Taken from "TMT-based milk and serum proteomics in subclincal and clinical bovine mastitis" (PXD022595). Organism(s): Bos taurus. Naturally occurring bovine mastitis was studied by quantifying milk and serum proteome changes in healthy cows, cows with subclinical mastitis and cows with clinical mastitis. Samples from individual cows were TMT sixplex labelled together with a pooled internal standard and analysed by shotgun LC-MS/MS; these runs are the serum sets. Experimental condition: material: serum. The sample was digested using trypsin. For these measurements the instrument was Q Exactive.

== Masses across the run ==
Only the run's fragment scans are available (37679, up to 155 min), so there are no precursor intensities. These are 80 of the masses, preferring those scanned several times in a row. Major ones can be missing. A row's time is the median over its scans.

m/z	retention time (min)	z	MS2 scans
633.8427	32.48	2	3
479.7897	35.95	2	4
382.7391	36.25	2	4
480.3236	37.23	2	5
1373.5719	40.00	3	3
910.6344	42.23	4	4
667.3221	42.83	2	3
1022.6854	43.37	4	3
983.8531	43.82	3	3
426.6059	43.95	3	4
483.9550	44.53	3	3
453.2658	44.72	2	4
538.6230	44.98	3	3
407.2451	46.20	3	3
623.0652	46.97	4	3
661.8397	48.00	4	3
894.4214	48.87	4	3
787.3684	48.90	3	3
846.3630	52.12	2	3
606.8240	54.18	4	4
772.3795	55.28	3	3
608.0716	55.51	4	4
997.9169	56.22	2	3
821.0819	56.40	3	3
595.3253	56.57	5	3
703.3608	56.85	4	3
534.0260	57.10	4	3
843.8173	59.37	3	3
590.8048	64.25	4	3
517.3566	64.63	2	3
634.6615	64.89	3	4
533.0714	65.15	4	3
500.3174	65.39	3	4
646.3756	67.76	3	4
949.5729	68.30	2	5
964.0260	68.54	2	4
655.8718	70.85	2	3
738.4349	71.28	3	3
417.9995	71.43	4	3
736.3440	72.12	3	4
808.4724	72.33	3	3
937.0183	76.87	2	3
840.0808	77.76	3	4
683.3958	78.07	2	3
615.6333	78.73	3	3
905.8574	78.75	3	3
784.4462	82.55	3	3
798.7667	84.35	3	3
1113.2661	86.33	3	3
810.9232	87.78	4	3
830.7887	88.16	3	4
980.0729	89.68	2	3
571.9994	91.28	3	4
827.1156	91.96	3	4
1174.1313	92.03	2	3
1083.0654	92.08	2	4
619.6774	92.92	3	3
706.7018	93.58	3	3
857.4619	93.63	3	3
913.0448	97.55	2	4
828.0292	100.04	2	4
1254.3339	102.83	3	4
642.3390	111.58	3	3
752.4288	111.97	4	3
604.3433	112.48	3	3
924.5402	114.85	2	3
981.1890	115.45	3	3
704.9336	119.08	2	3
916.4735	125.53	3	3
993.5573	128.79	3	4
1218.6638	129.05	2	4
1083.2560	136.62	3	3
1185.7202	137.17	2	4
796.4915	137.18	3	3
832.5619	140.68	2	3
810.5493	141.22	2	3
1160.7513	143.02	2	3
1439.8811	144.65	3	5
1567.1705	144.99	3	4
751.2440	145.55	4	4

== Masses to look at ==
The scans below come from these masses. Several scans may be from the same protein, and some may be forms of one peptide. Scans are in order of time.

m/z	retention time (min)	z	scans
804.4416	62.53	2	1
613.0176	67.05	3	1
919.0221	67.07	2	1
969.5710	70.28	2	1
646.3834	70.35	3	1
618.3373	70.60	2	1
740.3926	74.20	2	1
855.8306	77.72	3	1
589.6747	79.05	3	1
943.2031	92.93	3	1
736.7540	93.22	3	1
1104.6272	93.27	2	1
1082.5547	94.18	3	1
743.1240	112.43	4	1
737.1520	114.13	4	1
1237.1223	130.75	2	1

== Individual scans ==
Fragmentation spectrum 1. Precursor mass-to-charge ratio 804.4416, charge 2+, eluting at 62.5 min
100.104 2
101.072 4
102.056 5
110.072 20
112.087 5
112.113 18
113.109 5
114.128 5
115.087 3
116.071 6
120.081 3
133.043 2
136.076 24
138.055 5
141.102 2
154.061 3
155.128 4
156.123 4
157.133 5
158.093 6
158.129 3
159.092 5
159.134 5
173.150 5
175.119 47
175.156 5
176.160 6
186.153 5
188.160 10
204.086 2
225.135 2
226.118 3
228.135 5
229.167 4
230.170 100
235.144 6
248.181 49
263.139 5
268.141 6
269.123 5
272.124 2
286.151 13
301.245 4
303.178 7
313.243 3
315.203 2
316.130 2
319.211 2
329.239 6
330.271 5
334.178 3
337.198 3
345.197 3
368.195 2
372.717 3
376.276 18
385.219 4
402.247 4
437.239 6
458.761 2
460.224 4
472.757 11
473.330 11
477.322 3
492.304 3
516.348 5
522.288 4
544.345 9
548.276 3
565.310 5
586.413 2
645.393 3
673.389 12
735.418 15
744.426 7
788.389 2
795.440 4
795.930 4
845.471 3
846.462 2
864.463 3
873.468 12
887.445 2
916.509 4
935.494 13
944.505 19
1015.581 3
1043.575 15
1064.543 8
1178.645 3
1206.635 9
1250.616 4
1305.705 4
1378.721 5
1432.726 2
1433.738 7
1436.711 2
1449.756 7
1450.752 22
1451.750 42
Suggested sequence: (+229.16)-KWEAEAVYVQR (prob. 70%); else K(+229.16)WEAEAVYVQR (prob. 30%)
The peaks do not settle the modification site.
Protein: Zinc-alpha-2-glycoprotein (AZGP1, Q3ZCH5)
Fragment annotation for the leading candidate:
101.072 Imm-Q
102.056 Imm-E
112.087 Imm-R-NH3
136.076 Imm-Y
158.093 y1-NH3
159.092 Imm-W
175.119 y1
230.170 cleaved tag
272.124 AEA internal
286.151 y2-NH3
303.178 y2
330.271 a1
334.178 AVY internal
385.219 y3-NH3
402.247 y3
437.239 b5²⁺
472.757 b6²⁺
516.348 a2
522.288 b7²⁺
544.345 b2
565.310 y4
645.393 a3
673.389 b3
735.418 y6
744.426 b4
795.440 p-H2O²⁺
795.930 p-NH3²⁺
845.471 a5
864.463 y7
873.468 b5
916.509 a6
935.494 y8
944.505 b6
1015.581 a7
1043.575 b7
1064.543 y9
1178.645 a8
1206.635 b8
1250.616 y10
1305.705 b9

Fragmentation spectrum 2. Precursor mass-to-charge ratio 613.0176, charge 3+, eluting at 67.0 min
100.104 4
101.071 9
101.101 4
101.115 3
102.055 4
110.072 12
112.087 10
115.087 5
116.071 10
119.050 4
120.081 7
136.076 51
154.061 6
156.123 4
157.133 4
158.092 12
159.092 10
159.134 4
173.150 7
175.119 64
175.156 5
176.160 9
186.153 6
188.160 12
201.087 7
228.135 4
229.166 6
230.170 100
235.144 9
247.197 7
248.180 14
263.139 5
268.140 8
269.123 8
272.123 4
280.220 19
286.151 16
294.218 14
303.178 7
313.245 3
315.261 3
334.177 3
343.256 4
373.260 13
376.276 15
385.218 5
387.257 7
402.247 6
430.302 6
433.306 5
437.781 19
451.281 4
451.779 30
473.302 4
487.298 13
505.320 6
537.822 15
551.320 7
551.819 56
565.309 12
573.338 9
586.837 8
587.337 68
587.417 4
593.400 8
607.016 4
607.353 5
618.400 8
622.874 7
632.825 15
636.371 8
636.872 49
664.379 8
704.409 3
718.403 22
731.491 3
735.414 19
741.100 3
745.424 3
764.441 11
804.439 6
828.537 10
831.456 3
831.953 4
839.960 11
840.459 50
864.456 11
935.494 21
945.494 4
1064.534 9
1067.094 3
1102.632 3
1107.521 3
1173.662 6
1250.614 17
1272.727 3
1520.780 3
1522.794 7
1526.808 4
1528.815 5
Suggested sequence: (+229.16)-K(+229.16)WEAEAVYVQR (prob. 99%)
Protein: Zinc-alpha-2-glycoprotein (AZGP1, Q3ZCH5)
Fragment annotation:
101.071 Imm-Q
102.055 Imm-E
112.087 Imm-R-NH3
136.076 Imm-Y
158.092 y1-NH3
159.092 Imm-W
175.119 y1
201.087 EA internal
228.135 VQ internal
230.170 cleaved tag
235.144 VY-CO internal
263.139 VY internal
272.123 AEA internal
286.151 y2-NH3
294.218 b1²⁺
303.178 y2
334.177 AVY internal
385.218 y3-NH3
387.257 b2²⁺
402.247 y3
451.779 b3²⁺
487.298 b4²⁺
551.819 b5²⁺
565.309 y4
587.337 b6²⁺
607.016 p-H2O³⁺
607.353 p-H2O³⁺+i
636.872 b7²⁺
664.379 y5
718.403 b8²⁺
735.414 y6
864.456 y7
935.494 y8
1064.534 y9
1102.632 b5
1173.662 b6
1250.614 y10
1272.727 b7

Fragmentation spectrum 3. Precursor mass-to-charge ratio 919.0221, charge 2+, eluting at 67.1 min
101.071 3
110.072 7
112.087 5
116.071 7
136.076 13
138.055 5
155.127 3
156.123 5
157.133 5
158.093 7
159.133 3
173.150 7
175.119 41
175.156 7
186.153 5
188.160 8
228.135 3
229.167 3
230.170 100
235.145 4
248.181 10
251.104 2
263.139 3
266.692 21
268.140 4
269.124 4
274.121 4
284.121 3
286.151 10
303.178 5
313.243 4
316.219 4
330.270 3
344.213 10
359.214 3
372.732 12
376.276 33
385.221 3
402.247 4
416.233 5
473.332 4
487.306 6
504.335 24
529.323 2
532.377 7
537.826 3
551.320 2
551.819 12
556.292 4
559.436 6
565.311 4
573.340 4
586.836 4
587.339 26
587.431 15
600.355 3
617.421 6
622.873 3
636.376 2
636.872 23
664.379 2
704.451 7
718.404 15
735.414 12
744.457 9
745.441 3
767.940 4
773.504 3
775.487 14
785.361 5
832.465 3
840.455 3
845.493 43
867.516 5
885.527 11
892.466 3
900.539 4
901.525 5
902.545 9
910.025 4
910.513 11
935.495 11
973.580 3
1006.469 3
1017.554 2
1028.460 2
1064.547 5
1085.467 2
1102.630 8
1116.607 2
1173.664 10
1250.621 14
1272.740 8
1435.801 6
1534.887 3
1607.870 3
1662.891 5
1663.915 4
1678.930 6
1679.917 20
The same neutral mass as scan 2, at another charge and at about the same time. Recurring here: that scan's y2, y3, y4, y5, y6, y8, y9 and y10.
Suggested sequence: (+229.16)-K(+229.16)WEAEAVYVQR (prob. 99%)
Protein: Zinc-alpha-2-glycoprotein (AZGP1, Q3ZCH5)
Fragment annotation:
101.071 Imm-Q
112.087 Imm-R-NH3
136.076 Imm-Y
158.093 y1-NH3
175.119 y1
230.170 cleaved tag
286.151 y2-NH3
303.178 y2
385.221 y3-NH3
402.247 y3
551.819 b5²⁺
559.436 a1
565.311 y4
587.339 b6²⁺
587.431 b1
636.872 b7²⁺
664.379 y5
718.404 b8²⁺
735.414 y6
767.940 b9²⁺
773.504 b2
885.527 b3-NH3
902.545 b3
910.025 p-H2O²⁺
910.513 p-NH3²⁺
935.495 y8
973.580 b4
1064.547 y9
1102.630 b5
1173.664 b6
1250.621 y10
1272.740 b7
1435.801 b8

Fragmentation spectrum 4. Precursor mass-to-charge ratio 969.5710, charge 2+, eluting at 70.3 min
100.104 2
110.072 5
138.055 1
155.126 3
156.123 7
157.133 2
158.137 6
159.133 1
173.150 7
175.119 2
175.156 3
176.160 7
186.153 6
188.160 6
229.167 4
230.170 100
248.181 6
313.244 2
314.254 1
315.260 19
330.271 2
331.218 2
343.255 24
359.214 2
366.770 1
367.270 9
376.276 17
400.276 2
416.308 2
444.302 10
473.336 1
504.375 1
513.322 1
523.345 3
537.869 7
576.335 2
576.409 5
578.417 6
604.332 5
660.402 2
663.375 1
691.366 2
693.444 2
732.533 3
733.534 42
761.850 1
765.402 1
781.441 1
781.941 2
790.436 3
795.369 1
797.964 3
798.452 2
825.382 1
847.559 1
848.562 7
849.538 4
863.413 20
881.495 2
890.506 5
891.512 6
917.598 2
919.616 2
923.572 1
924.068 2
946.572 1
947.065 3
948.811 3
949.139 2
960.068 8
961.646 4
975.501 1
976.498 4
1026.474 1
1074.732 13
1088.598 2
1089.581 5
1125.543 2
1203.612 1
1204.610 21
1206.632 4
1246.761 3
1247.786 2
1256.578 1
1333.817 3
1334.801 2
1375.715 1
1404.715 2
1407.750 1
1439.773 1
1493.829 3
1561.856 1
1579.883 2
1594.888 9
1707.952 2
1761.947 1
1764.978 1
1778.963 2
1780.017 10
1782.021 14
Suggested sequence: (+229.16)-ITC(+57.02)SGDLLDK(+229.16)K(+229.16) with an M+1 precursor (prob. 99%)
Protein: Ig-like domain-containing protein (A6QM09)
Fragment annotation:
230.170 cleaved tag
315.260 a1
343.255 b1
376.276 y1
416.308 a2
444.302 b2
537.869 y5²⁺
576.335 a3
604.332 b3
663.375 a4
691.366 b4
733.534 y2
781.441 b10²⁺
781.941 b10²⁺+i
848.562 y3
863.413 b6
960.068 p-H2O²⁺
961.646 y4
976.498 b7
1074.732 y5
1089.581 b8
1204.610 b9
1333.817 y8
1493.829 y9
1561.856 b10
1594.888 y10

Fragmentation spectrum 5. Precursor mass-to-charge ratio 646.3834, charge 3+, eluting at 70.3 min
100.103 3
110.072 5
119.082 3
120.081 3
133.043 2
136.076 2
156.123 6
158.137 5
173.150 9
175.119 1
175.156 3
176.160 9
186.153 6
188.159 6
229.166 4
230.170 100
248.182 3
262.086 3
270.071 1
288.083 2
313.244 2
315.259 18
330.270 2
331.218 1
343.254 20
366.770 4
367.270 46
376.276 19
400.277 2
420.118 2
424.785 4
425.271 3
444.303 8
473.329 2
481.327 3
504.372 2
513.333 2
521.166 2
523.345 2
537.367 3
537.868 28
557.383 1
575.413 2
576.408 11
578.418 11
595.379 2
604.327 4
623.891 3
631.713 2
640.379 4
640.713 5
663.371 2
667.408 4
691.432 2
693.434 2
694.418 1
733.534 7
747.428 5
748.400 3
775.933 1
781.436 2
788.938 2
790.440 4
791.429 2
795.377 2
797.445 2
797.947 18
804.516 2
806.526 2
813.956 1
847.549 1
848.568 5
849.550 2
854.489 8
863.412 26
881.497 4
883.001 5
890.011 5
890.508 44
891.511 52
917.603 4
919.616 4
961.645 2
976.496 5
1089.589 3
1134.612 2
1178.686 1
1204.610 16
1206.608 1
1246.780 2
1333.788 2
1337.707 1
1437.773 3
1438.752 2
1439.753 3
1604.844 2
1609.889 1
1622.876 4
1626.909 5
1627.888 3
Suggested sequence: (+229.16)-ITC(+57.02)SGDLLDK(+229.16)K(+229.16) (prob. 99%)
Protein: Ig-like domain-containing protein (A6QM09)
Fragment annotation:
133.043 Imm-C(cam)
230.170 cleaved tag
315.259 a1
343.254 b1
367.270 y2²⁺
376.276 y1
420.118 C(+57.02)SGD internal
424.785 y3²⁺
444.303 b2
481.327 y4²⁺
537.868 y5²⁺
595.379 y6²⁺
604.327 b3
623.891 y7²⁺
640.379 p-H2O³⁺
640.713 p-NH3³⁺
667.408 y8²⁺
733.534 y2
747.428 y9²⁺
781.436 b10²⁺
788.938 y10-H2O²⁺
797.947 y10²⁺
848.568 y3
863.412 b6
961.645 y4
976.496 b7
1089.589 b8
1204.610 b9
1246.780 y7

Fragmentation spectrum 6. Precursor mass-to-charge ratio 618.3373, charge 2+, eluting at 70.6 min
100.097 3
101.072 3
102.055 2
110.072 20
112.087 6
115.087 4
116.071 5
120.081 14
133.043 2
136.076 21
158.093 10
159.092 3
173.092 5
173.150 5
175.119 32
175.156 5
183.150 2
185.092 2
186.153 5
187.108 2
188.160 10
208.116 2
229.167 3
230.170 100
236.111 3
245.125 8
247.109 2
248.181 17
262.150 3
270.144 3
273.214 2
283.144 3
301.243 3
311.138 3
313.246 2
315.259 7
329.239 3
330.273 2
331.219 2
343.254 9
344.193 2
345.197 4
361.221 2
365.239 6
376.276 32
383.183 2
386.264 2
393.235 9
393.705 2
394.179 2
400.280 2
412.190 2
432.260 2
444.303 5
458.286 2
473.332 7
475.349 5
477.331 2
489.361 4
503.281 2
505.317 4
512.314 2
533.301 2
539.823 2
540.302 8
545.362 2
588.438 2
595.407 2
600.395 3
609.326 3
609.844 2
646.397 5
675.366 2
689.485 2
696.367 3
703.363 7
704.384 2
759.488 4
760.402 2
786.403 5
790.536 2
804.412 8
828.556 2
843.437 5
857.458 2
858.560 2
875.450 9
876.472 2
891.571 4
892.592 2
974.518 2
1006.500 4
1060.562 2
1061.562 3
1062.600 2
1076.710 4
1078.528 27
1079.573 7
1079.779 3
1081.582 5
Suggested sequence: (+229.16)-YFYTAVSR (prob. 99%)
Protein: MHC class I antigen (A0A7U1GHM3)
Fragment annotation:
112.087 Imm-R-NH3
120.081 Imm-F
136.076 Imm-Y
158.093 y1-NH3
175.119 y1
208.116 y4-NH3²⁺
230.170 cleaved tag
245.125 y2-NH3
262.150 y2
344.193 y3-NH3
361.221 y3
365.239 a1
393.235 b1
432.260 y4
512.314 a2
533.301 y5
540.302 b2
609.326 p-H2O²⁺
675.366 a3
696.367 y6
703.363 b3
786.403 b4-H2O
804.412 b4
843.437 y7
875.450 b5
974.518 b6
1061.562 b7

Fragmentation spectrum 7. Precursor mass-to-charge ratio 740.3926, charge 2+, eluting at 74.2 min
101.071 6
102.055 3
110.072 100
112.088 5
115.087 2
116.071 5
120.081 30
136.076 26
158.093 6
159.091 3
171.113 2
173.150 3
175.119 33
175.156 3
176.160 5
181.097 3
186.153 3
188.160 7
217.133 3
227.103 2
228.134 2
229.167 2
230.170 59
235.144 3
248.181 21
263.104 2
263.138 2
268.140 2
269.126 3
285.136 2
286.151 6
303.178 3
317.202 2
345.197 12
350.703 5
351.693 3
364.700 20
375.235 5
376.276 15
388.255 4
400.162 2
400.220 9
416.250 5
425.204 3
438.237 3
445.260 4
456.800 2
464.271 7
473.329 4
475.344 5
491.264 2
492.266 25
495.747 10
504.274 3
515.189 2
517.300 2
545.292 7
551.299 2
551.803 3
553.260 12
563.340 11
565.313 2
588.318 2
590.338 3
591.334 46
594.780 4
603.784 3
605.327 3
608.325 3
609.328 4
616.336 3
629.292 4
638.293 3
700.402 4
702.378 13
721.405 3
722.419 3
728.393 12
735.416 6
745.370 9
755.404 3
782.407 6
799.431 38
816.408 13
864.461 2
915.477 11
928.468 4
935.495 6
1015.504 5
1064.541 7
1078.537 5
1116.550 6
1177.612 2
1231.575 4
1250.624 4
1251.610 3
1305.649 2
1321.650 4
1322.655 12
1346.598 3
Relative to scan 3, this peptide measures about 357.26 Da lighter. The peaks in common include scan 3's y1, y2, y4, y6, y8 and y9. Shifted by that mass: scan 3's b2 to 416.250 (b1 here), b3 to 545.292 (b2 here), b5 to 745.370 (b4 here), b6 to 816.408 (b5 here), b7 to 915.477 (b6 here).
Suggested sequence: (+229.16)-WEAEAVYVQR (prob. 99%)
Protein: Zinc-alpha-2-glycoprotein (AZGP1, Q3ZCH5)
Fragment annotation:
101.071 Imm-Q
102.055 Imm-E
112.088 Imm-R-NH3
136.076 Imm-Y
158.093 y1-NH3
159.091 Imm-W
175.119 y1
230.170 cleaved tag
286.151 y2-NH3
303.178 y2
388.255 a1
416.250 b1
517.300 a2
545.292 b2
565.313 y4
616.336 b3
735.416 y6
745.370 b4
816.408 b5
864.461 y7
915.477 b6
935.495 y8
1064.541 y9
1078.537 b7
1177.612 b8
Probable co-eluting peptide: (+229.16)-DFVHFDDTSEPPTETVR [z=3] - y3 375.235, b2 492.266, y4 504.274, b3 591.334, y5 605.327, y6 702.378, b4 728.393, y7 799.431, y8 928.468, y9 1015.504, y10 1116.550, y11 1231.575

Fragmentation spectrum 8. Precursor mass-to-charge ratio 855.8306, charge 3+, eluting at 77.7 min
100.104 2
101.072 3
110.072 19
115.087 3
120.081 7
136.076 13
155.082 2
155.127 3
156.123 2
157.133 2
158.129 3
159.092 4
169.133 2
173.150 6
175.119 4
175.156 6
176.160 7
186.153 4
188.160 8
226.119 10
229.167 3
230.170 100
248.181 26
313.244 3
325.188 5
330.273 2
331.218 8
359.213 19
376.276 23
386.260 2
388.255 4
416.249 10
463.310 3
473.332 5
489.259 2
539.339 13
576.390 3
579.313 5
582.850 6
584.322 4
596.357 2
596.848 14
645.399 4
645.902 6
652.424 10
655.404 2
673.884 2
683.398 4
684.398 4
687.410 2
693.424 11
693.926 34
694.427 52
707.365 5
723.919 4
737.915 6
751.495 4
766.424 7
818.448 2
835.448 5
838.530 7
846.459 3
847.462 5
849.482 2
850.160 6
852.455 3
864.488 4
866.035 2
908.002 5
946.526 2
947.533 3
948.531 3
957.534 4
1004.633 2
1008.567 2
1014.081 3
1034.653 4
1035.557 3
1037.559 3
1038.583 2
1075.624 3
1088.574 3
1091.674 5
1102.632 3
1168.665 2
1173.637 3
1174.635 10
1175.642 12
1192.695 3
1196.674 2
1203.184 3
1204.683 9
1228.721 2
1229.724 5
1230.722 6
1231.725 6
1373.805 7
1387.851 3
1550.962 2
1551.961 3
Suggested sequence: (+229.16)-WYQQK(+229.16)PGQGPVSVIYK(+229.16) (prob. 99%)
Protein: Ig-like domain-containing protein (A6QM09)
Fragment annotation:
101.072 Imm-Q
136.076 Imm-Y
159.092 Imm-W
230.170 cleaved tag
376.276 y1
388.255 a1
416.249 b1
539.339 y2
579.313 b2
596.848 b5²⁺
652.424 y3
673.884 b7²⁺
687.410 y11²⁺
707.365 b3
737.915 b8²⁺
751.495 y4
766.424 b9²⁺
838.530 y5
850.160 p-NH3³⁺
864.488 b11²⁺
866.035 y12²⁺
908.002 b12²⁺
948.531 b13-H2O²⁺
957.534 b13²⁺
1014.081 b14²⁺
1034.653 y7
1075.624 y15²⁺
1091.674 y8
1192.695 b5
1373.805 y11

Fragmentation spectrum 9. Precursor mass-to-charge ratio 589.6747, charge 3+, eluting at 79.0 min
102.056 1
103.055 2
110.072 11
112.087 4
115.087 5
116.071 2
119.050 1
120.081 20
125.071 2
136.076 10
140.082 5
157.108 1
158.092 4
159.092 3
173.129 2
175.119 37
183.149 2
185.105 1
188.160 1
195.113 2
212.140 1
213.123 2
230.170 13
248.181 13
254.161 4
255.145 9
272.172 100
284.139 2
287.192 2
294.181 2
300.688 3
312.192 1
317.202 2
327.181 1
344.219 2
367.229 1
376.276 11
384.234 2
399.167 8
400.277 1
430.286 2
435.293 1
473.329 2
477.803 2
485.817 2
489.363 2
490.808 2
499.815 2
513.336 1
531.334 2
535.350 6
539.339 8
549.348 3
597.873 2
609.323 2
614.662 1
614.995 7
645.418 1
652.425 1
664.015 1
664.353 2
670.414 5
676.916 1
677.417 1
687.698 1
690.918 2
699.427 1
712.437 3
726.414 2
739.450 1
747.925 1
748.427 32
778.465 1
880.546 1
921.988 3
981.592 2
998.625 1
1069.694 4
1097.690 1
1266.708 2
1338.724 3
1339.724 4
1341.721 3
Suggested sequence: (+229.16)-SLTRPLTVPWDPR (prob. 99%)
Protein: Zinc-alpha-2-glycoprotein (AZGP1, Q3ZCH5)
Fragment annotation:
112.087 Imm-R-NH3
157.108 y1-H2O
158.092 y1-NH3
159.092 Imm-W
175.119 y1
230.170 cleaved tag
254.161 y2-H2O
255.145 y2-NH3
272.172 y2
284.139 PW internal
294.181 PLT-H2O internal
312.192 PLT internal
317.202 b1
344.219 b4²⁺
384.234 b5-NH3²⁺
399.167 PWD internal
430.286 b2
490.808 b7-H2O²⁺
499.815 b7²⁺
531.334 b3
549.348 b8²⁺
597.873 b9²⁺
670.414 b4-NH3
690.918 b10²⁺
748.427 b11²⁺
880.546 b6-NH3
981.592 b7-NH3
998.625 b7
1069.694 a8
1097.690 b8

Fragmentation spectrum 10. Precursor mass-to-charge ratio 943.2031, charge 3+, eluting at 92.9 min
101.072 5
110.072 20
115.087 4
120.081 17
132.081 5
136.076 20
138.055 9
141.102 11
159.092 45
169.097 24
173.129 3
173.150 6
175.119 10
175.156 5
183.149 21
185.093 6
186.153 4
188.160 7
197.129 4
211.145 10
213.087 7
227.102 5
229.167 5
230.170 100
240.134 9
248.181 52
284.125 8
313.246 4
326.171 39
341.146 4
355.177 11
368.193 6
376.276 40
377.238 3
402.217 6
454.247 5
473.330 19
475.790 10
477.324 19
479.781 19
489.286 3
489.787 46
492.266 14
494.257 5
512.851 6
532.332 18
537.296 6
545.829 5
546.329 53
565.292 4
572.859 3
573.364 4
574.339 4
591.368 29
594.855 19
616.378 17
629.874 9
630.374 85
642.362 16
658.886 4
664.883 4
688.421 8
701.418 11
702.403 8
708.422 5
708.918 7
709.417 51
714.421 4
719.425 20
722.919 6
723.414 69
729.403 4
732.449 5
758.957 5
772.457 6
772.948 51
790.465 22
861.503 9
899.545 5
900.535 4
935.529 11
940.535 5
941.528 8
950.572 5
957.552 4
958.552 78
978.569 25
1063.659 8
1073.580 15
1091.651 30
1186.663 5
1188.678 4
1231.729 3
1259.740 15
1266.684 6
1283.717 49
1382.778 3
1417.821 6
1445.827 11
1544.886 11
Suggested sequence: (+229.16)-FDK(+229.16)EIPAWVPLDPAAQNTK(+229.16) (prob. 99%)
Protein: Zinc-alpha-2-glycoprotein (AZGP1, Q3ZCH5)
Fragment annotation:
101.072 Imm-Q
120.081 Imm-F
141.102 PA-CO internal
159.092 Imm-W
169.097 PA internal
183.149 IP-CO internal
185.093 DP-CO internal
197.129 VP internal
211.145 IP internal
213.087 DP internal
230.170 cleaved tag
240.134 PAA internal
284.125 DPA internal
326.171 PLD internal
355.177 PAW internal
368.193 PAAQ internal
376.276 y1
377.238 b1
454.247 PAWV internal
477.324 y2
479.781 y7²⁺
489.787 b4²⁺
492.266 b2
537.296 y8²⁺
546.329 b5²⁺
574.339 y3-NH3
591.368 y3
594.855 b6²⁺
630.374 b7²⁺
642.362 y10²⁺
701.418 y4-H2O
702.403 y4-NH3
719.425 y4
723.414 b8²⁺
772.457 y5-H2O
772.948 b9²⁺
790.465 y5
861.503 y6
935.529 b12²⁺
940.535 y7-H2O
941.528 y7-NH3
950.572 a4
958.552 y7
978.569 b4
1063.659 a5
1073.580 y8
1091.651 b5
1186.663 y9
1259.740 b7
1266.684 y10-NH3
1283.717 y10
1382.778 y11
1417.821 a8
1445.827 b8
1544.886 b9

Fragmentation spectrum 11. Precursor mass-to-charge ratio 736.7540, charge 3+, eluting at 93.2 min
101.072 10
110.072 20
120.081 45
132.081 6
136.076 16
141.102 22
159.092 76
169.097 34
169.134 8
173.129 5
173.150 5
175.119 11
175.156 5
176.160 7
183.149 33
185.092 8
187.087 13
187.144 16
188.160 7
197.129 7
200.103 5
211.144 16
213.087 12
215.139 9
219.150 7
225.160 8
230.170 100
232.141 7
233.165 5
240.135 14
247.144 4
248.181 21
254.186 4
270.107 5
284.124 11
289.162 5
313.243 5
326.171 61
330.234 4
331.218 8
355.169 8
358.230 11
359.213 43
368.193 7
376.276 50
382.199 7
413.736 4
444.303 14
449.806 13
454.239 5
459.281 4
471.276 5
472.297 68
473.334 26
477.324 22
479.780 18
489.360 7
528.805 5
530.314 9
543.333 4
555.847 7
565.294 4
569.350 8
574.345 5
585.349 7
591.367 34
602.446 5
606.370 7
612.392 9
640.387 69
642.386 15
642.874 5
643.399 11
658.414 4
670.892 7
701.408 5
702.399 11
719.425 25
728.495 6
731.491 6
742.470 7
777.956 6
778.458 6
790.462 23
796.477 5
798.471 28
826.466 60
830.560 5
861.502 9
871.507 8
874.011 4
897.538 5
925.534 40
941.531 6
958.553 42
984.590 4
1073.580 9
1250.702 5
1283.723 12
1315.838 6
Against scan 10, this peptide measures about 619.35 Da lighter. The peaks in common include that scan's y3, y4, y5, y6, y7, y7²⁺, y8 and y10. Moved by the same mass: scan 10's b4 to 359.213 (b1 here), b5 to 472.297 (b2 here), b7 to 640.387 (b4 here), b8 to 826.466 (b5 here), b9 to 925.534 (b6 here).
Suggested sequence: (+229.16)-EIPAWVPLDPAAQNTK(+229.16) (prob. 99%)
Protein: Zinc-alpha-2-glycoprotein (AZGP1, Q3ZCH5)
Fragment annotation:
101.072 Imm-Q
141.102 PA-CO internal
159.092 Imm-W
169.097 PA internal
169.134 VP-CO internal
183.149 IP-CO internal
185.092 DP-CO internal
197.129 VP internal
200.103 AQ internal
211.144 IP internal
213.087 DP internal
230.170 cleaved tag
240.135 PAA internal
284.124 DPA internal
326.171 PLD internal
331.218 a1
359.213 b1
368.193 PAAQ internal
376.276 y1
444.303 a2
472.297 b2
477.324 y2
479.780 y7²⁺
565.294 PLDPAA internal
569.350 b3
574.345 y3-NH3
591.367 y3
612.392 a4
640.387 b4
701.408 y4-H2O
702.399 y4-NH3
719.425 y4
790.462 y5
798.471 a5
826.466 b5
861.502 y6
897.538 a6
925.534 b6
941.531 y7-NH3
958.553 y7
1073.580 y8
1250.702 b9
1283.723 y10

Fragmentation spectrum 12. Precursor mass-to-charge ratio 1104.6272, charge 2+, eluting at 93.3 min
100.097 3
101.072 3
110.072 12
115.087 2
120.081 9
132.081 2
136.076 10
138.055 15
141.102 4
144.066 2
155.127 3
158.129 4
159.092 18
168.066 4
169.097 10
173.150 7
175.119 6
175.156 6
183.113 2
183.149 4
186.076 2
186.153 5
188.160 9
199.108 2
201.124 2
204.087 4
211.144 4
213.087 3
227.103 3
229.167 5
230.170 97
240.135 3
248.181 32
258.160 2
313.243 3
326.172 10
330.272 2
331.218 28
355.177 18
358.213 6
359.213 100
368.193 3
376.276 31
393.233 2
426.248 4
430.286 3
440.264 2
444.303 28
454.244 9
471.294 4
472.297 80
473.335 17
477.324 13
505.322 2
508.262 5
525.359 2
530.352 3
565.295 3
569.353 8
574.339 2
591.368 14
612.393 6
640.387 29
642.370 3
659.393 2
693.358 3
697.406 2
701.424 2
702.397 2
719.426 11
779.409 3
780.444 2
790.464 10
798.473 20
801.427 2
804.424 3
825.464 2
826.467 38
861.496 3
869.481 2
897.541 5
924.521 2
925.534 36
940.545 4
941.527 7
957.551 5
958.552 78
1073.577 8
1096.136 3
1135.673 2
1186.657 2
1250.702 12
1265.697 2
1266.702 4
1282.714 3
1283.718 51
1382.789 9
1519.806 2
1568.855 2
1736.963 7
The same neutral mass as scan 11, in a different charge state and at about the same time. Shared peaks include scan 11's y2, y3, y4, y5, y6, y7, y8 and y10.
Suggested sequence: (+229.16)-EIPAWVPLDPAAQNTK(+229.16) (prob. 99%)
Protein: Zinc-alpha-2-glycoprotein (AZGP1, Q3ZCH5)
Fragment annotation:
101.072 Imm-Q
141.102 PA-CO internal
159.092 Imm-W
169.097 PA internal
183.149 IP-CO internal
211.144 IP internal
213.087 DP internal
230.170 cleaved tag
240.135 PAA internal
326.172 PLD internal
331.218 a1
355.177 PAW internal
359.213 b1
368.193 PAAQ internal
376.276 y1
444.303 a2
454.244 PAWV internal
472.297 b2
477.324 y2
565.295 PLDPAA internal
569.353 b3
574.339 y3-NH3
591.368 y3
612.393 a4
640.387 b4
702.397 y4-NH3
719.426 y4
790.464 y5
798.473 a5
826.467 b5
861.496 y6
897.541 a6
925.534 b6
940.545 y7-H2O
941.527 y7-NH3
958.552 y7
1073.577 y8
1135.673 b8
1186.657 y9
1250.702 b9
1265.697 y10-H2O
1266.702 y10-NH3
1283.718 y10
1382.789 y11
1568.855 y12
1736.963 y14

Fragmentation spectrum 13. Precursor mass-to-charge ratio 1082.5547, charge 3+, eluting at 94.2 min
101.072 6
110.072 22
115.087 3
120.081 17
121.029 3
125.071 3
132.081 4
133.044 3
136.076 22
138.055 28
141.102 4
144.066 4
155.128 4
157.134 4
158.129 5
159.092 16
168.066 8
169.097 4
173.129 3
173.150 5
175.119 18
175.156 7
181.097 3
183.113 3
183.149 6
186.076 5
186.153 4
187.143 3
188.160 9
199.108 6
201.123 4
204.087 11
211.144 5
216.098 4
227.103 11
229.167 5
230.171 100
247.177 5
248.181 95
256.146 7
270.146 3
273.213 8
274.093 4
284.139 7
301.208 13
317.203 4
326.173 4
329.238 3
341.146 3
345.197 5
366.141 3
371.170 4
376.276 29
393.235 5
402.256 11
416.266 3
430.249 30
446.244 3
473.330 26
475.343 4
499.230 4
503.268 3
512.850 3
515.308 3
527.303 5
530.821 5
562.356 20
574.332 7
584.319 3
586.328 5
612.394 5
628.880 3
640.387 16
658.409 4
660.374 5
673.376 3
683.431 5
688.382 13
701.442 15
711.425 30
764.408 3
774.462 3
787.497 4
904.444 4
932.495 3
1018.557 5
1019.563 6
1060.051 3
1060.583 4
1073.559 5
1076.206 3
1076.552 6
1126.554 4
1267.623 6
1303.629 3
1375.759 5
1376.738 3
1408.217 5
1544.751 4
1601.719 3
Suggested sequence: (+229.16)-AEPLAPWSQVEGMEDWEK(+229.16)ESALQR with an M+1 precursor (prob. 90%)
Protein: Zinc-alpha-2-glycoprotein (AZGP1, Q3ZCH5)
Fragment annotation:
101.072 Imm-Q
159.092 Imm-W
175.119 y1
230.171 cleaved tag
273.213 a1
301.208 b1
371.170 PWS internal
402.256 a2
416.266 y3
430.249 b2
499.230 PWSQ internal
527.303 b3
530.821 y7²⁺
574.332 y5
612.394 a4
640.387 b4
683.431 a5
688.382 y9²⁺
711.425 b5
904.444 y13²⁺
1076.206 p-H2O³⁺
1076.552 p-NH3³⁺
1267.623 y19²⁺
1375.759 y9

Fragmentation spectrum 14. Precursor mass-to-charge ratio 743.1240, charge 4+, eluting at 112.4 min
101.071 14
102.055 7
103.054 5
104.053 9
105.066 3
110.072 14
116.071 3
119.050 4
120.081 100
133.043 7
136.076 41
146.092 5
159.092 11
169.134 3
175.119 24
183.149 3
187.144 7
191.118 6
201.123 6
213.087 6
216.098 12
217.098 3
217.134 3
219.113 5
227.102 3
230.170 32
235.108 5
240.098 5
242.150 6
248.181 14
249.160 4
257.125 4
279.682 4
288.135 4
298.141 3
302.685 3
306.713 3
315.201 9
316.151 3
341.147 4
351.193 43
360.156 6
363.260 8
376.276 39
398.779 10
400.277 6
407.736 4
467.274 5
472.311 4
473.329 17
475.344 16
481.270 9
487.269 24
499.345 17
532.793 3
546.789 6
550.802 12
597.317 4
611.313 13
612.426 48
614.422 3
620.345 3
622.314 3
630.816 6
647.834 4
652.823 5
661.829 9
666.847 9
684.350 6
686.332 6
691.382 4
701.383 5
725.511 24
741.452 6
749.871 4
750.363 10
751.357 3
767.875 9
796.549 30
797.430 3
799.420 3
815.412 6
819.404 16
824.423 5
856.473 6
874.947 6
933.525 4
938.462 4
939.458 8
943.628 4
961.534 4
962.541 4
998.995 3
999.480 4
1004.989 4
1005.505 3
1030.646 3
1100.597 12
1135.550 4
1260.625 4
Suggested sequence: (+229.16)-AREDIFMETLSDIMDYYK(+229.16)DR (prob. 99%)
Protein: Zinc-alpha-2-glycoprotein (AZGP1, Q3ZCH5)
Fragment annotation:
102.055 Imm-E
104.053 Imm-M
120.081 Imm-F
136.076 Imm-Y
175.119 y1
230.170 cleaved tag
298.141 LSD-H2O internal
315.201 y3-H2O²⁺
316.151 LSD internal
351.193 b4²⁺
407.736 b5²⁺
481.270 b6²⁺
487.269 y5²⁺
546.789 b7²⁺
611.313 b8²⁺
652.823 b9-H2O²⁺
661.829 b9²⁺
666.847 y8²⁺
684.350 b4-NH3
701.383 b4
767.875 y10²⁺
797.430 b5-NH3
799.420 DYYK(+229.16) internal
815.412 y11-H2O²⁺
819.404 b12²⁺
824.423 y11²⁺
874.947 y12²⁺
939.458 y13²⁺
961.534 b6
962.541 b6+i
998.995 b15²⁺
1004.989 y14²⁺

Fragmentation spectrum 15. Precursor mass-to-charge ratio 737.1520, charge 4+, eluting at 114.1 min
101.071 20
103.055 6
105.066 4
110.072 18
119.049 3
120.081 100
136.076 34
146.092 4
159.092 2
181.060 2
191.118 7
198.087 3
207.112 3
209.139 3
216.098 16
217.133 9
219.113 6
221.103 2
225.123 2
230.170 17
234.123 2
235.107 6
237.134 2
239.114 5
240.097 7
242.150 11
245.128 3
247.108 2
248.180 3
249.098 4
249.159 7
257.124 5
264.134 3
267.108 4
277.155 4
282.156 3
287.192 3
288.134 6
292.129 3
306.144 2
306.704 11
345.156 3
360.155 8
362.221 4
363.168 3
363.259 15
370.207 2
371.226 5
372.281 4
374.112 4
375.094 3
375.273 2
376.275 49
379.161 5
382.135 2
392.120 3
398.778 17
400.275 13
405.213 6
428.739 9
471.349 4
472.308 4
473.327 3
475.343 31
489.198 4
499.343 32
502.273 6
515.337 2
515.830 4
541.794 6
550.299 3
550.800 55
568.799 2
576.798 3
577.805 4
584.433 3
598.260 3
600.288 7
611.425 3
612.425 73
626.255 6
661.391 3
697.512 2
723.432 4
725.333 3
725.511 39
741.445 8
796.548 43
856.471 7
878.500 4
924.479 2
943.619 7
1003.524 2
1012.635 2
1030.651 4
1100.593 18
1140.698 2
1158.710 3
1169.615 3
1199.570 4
Suggested sequence: unidentified

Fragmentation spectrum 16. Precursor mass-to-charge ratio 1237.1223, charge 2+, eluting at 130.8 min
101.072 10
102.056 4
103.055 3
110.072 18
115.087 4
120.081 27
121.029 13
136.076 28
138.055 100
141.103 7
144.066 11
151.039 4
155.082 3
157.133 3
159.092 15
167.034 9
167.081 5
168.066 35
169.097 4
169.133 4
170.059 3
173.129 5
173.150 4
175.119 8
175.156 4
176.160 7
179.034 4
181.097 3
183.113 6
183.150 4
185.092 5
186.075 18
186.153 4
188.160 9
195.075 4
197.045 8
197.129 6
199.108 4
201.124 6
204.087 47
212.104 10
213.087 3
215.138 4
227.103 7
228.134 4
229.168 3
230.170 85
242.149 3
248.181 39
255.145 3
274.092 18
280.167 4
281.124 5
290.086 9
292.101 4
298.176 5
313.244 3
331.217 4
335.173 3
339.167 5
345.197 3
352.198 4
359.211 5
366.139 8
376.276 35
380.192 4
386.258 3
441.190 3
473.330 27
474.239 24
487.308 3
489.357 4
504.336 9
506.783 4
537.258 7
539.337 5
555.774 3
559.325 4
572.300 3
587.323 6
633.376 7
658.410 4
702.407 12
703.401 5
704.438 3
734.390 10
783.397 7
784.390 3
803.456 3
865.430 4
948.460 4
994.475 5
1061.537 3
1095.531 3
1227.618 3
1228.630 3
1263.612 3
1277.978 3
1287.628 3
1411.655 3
Suggested sequence: (+229.16)-EDIFMETLSDIMDYYK(+229.16) with an M+2 precursor (prob. 99%)
Protein: Zinc-alpha-2-glycoprotein (AZGP1, Q3ZCH5)
Fragment annotation:
102.056 Imm-E
120.081 Imm-F
136.076 Imm-Y
230.170 cleaved tag
331.217 a1
359.211 b1
376.276 y1
474.239 b2
539.337 y2
559.325 a3
587.323 b3
702.407 y3
734.390 b4
865.430 b5
948.460 y5
994.475 b6
1095.531 b7
1263.612 y8

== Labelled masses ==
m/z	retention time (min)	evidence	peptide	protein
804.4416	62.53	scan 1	(+229.16)-KWEAEAVYVQR (site uncertain)	AZGP1
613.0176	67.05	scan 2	(+229.16)-K(+229.16)WEAEAVYVQR	AZGP1
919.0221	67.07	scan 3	(+229.16)-K(+229.16)WEAEAVYVQR	AZGP1
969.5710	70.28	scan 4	(+229.16)-ITC(+57.02)SGDLLDK(+229.16)K(+229.16) with an M+1 precursor	Ig-like domain-containing protein (A6QM09)
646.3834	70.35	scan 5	(+229.16)-ITC(+57.02)SGDLLDK(+229.16)K(+229.16)	Ig-like domain-containing protein (A6QM09)
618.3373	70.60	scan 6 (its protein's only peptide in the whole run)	(+229.16)-YFYTAVSR	MHC class I antigen (A0A7U1GHM3) (rests on one peptide)
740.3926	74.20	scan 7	(+229.16)-WEAEAVYVQR	AZGP1
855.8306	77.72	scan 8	(+229.16)-WYQQK(+229.16)PGQGPVSVIYK(+229.16)	Ig-like domain-containing protein (A6QM09)
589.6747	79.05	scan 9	(+229.16)-SLTRPLTVPWDPR	AZGP1
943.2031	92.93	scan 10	(+229.16)-FDK(+229.16)EIPAWVPLDPAAQNTK(+229.16)	AZGP1
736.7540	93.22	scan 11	(+229.16)-EIPAWVPLDPAAQNTK(+229.16)	AZGP1
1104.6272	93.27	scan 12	(+229.16)-EIPAWVPLDPAAQNTK(+229.16)	AZGP1
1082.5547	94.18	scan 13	(+229.16)-AEPLAPWSQVEGMEDWEK(+229.16)ESALQR with an M+1 precursor	AZGP1
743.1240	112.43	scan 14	(+229.16)-AREDIFMETLSDIMDYYK(+229.16)DR	AZGP1
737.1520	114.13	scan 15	unassigned	-
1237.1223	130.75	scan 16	(+229.16)-EDIFMETLSDIMDYYK(+229.16) with an M+2 precursor	AZGP1

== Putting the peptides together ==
- Scans 1, 2, 3, 7, 9, 10, 11, 12, 13, 14 and 16: 8 peptides of Zinc-alpha-2-glycoprotein (AZGP1, Q3ZCH5). These scans cover residues 65-108, 144-162, 164-174 and 283-295 of its 299 residues.
- Scans 4, 5 and 8: 2 peptides of Ig-like domain-containing protein (A6QM09). These scans cover residues 39-49 and 53-68 of its 232 residues.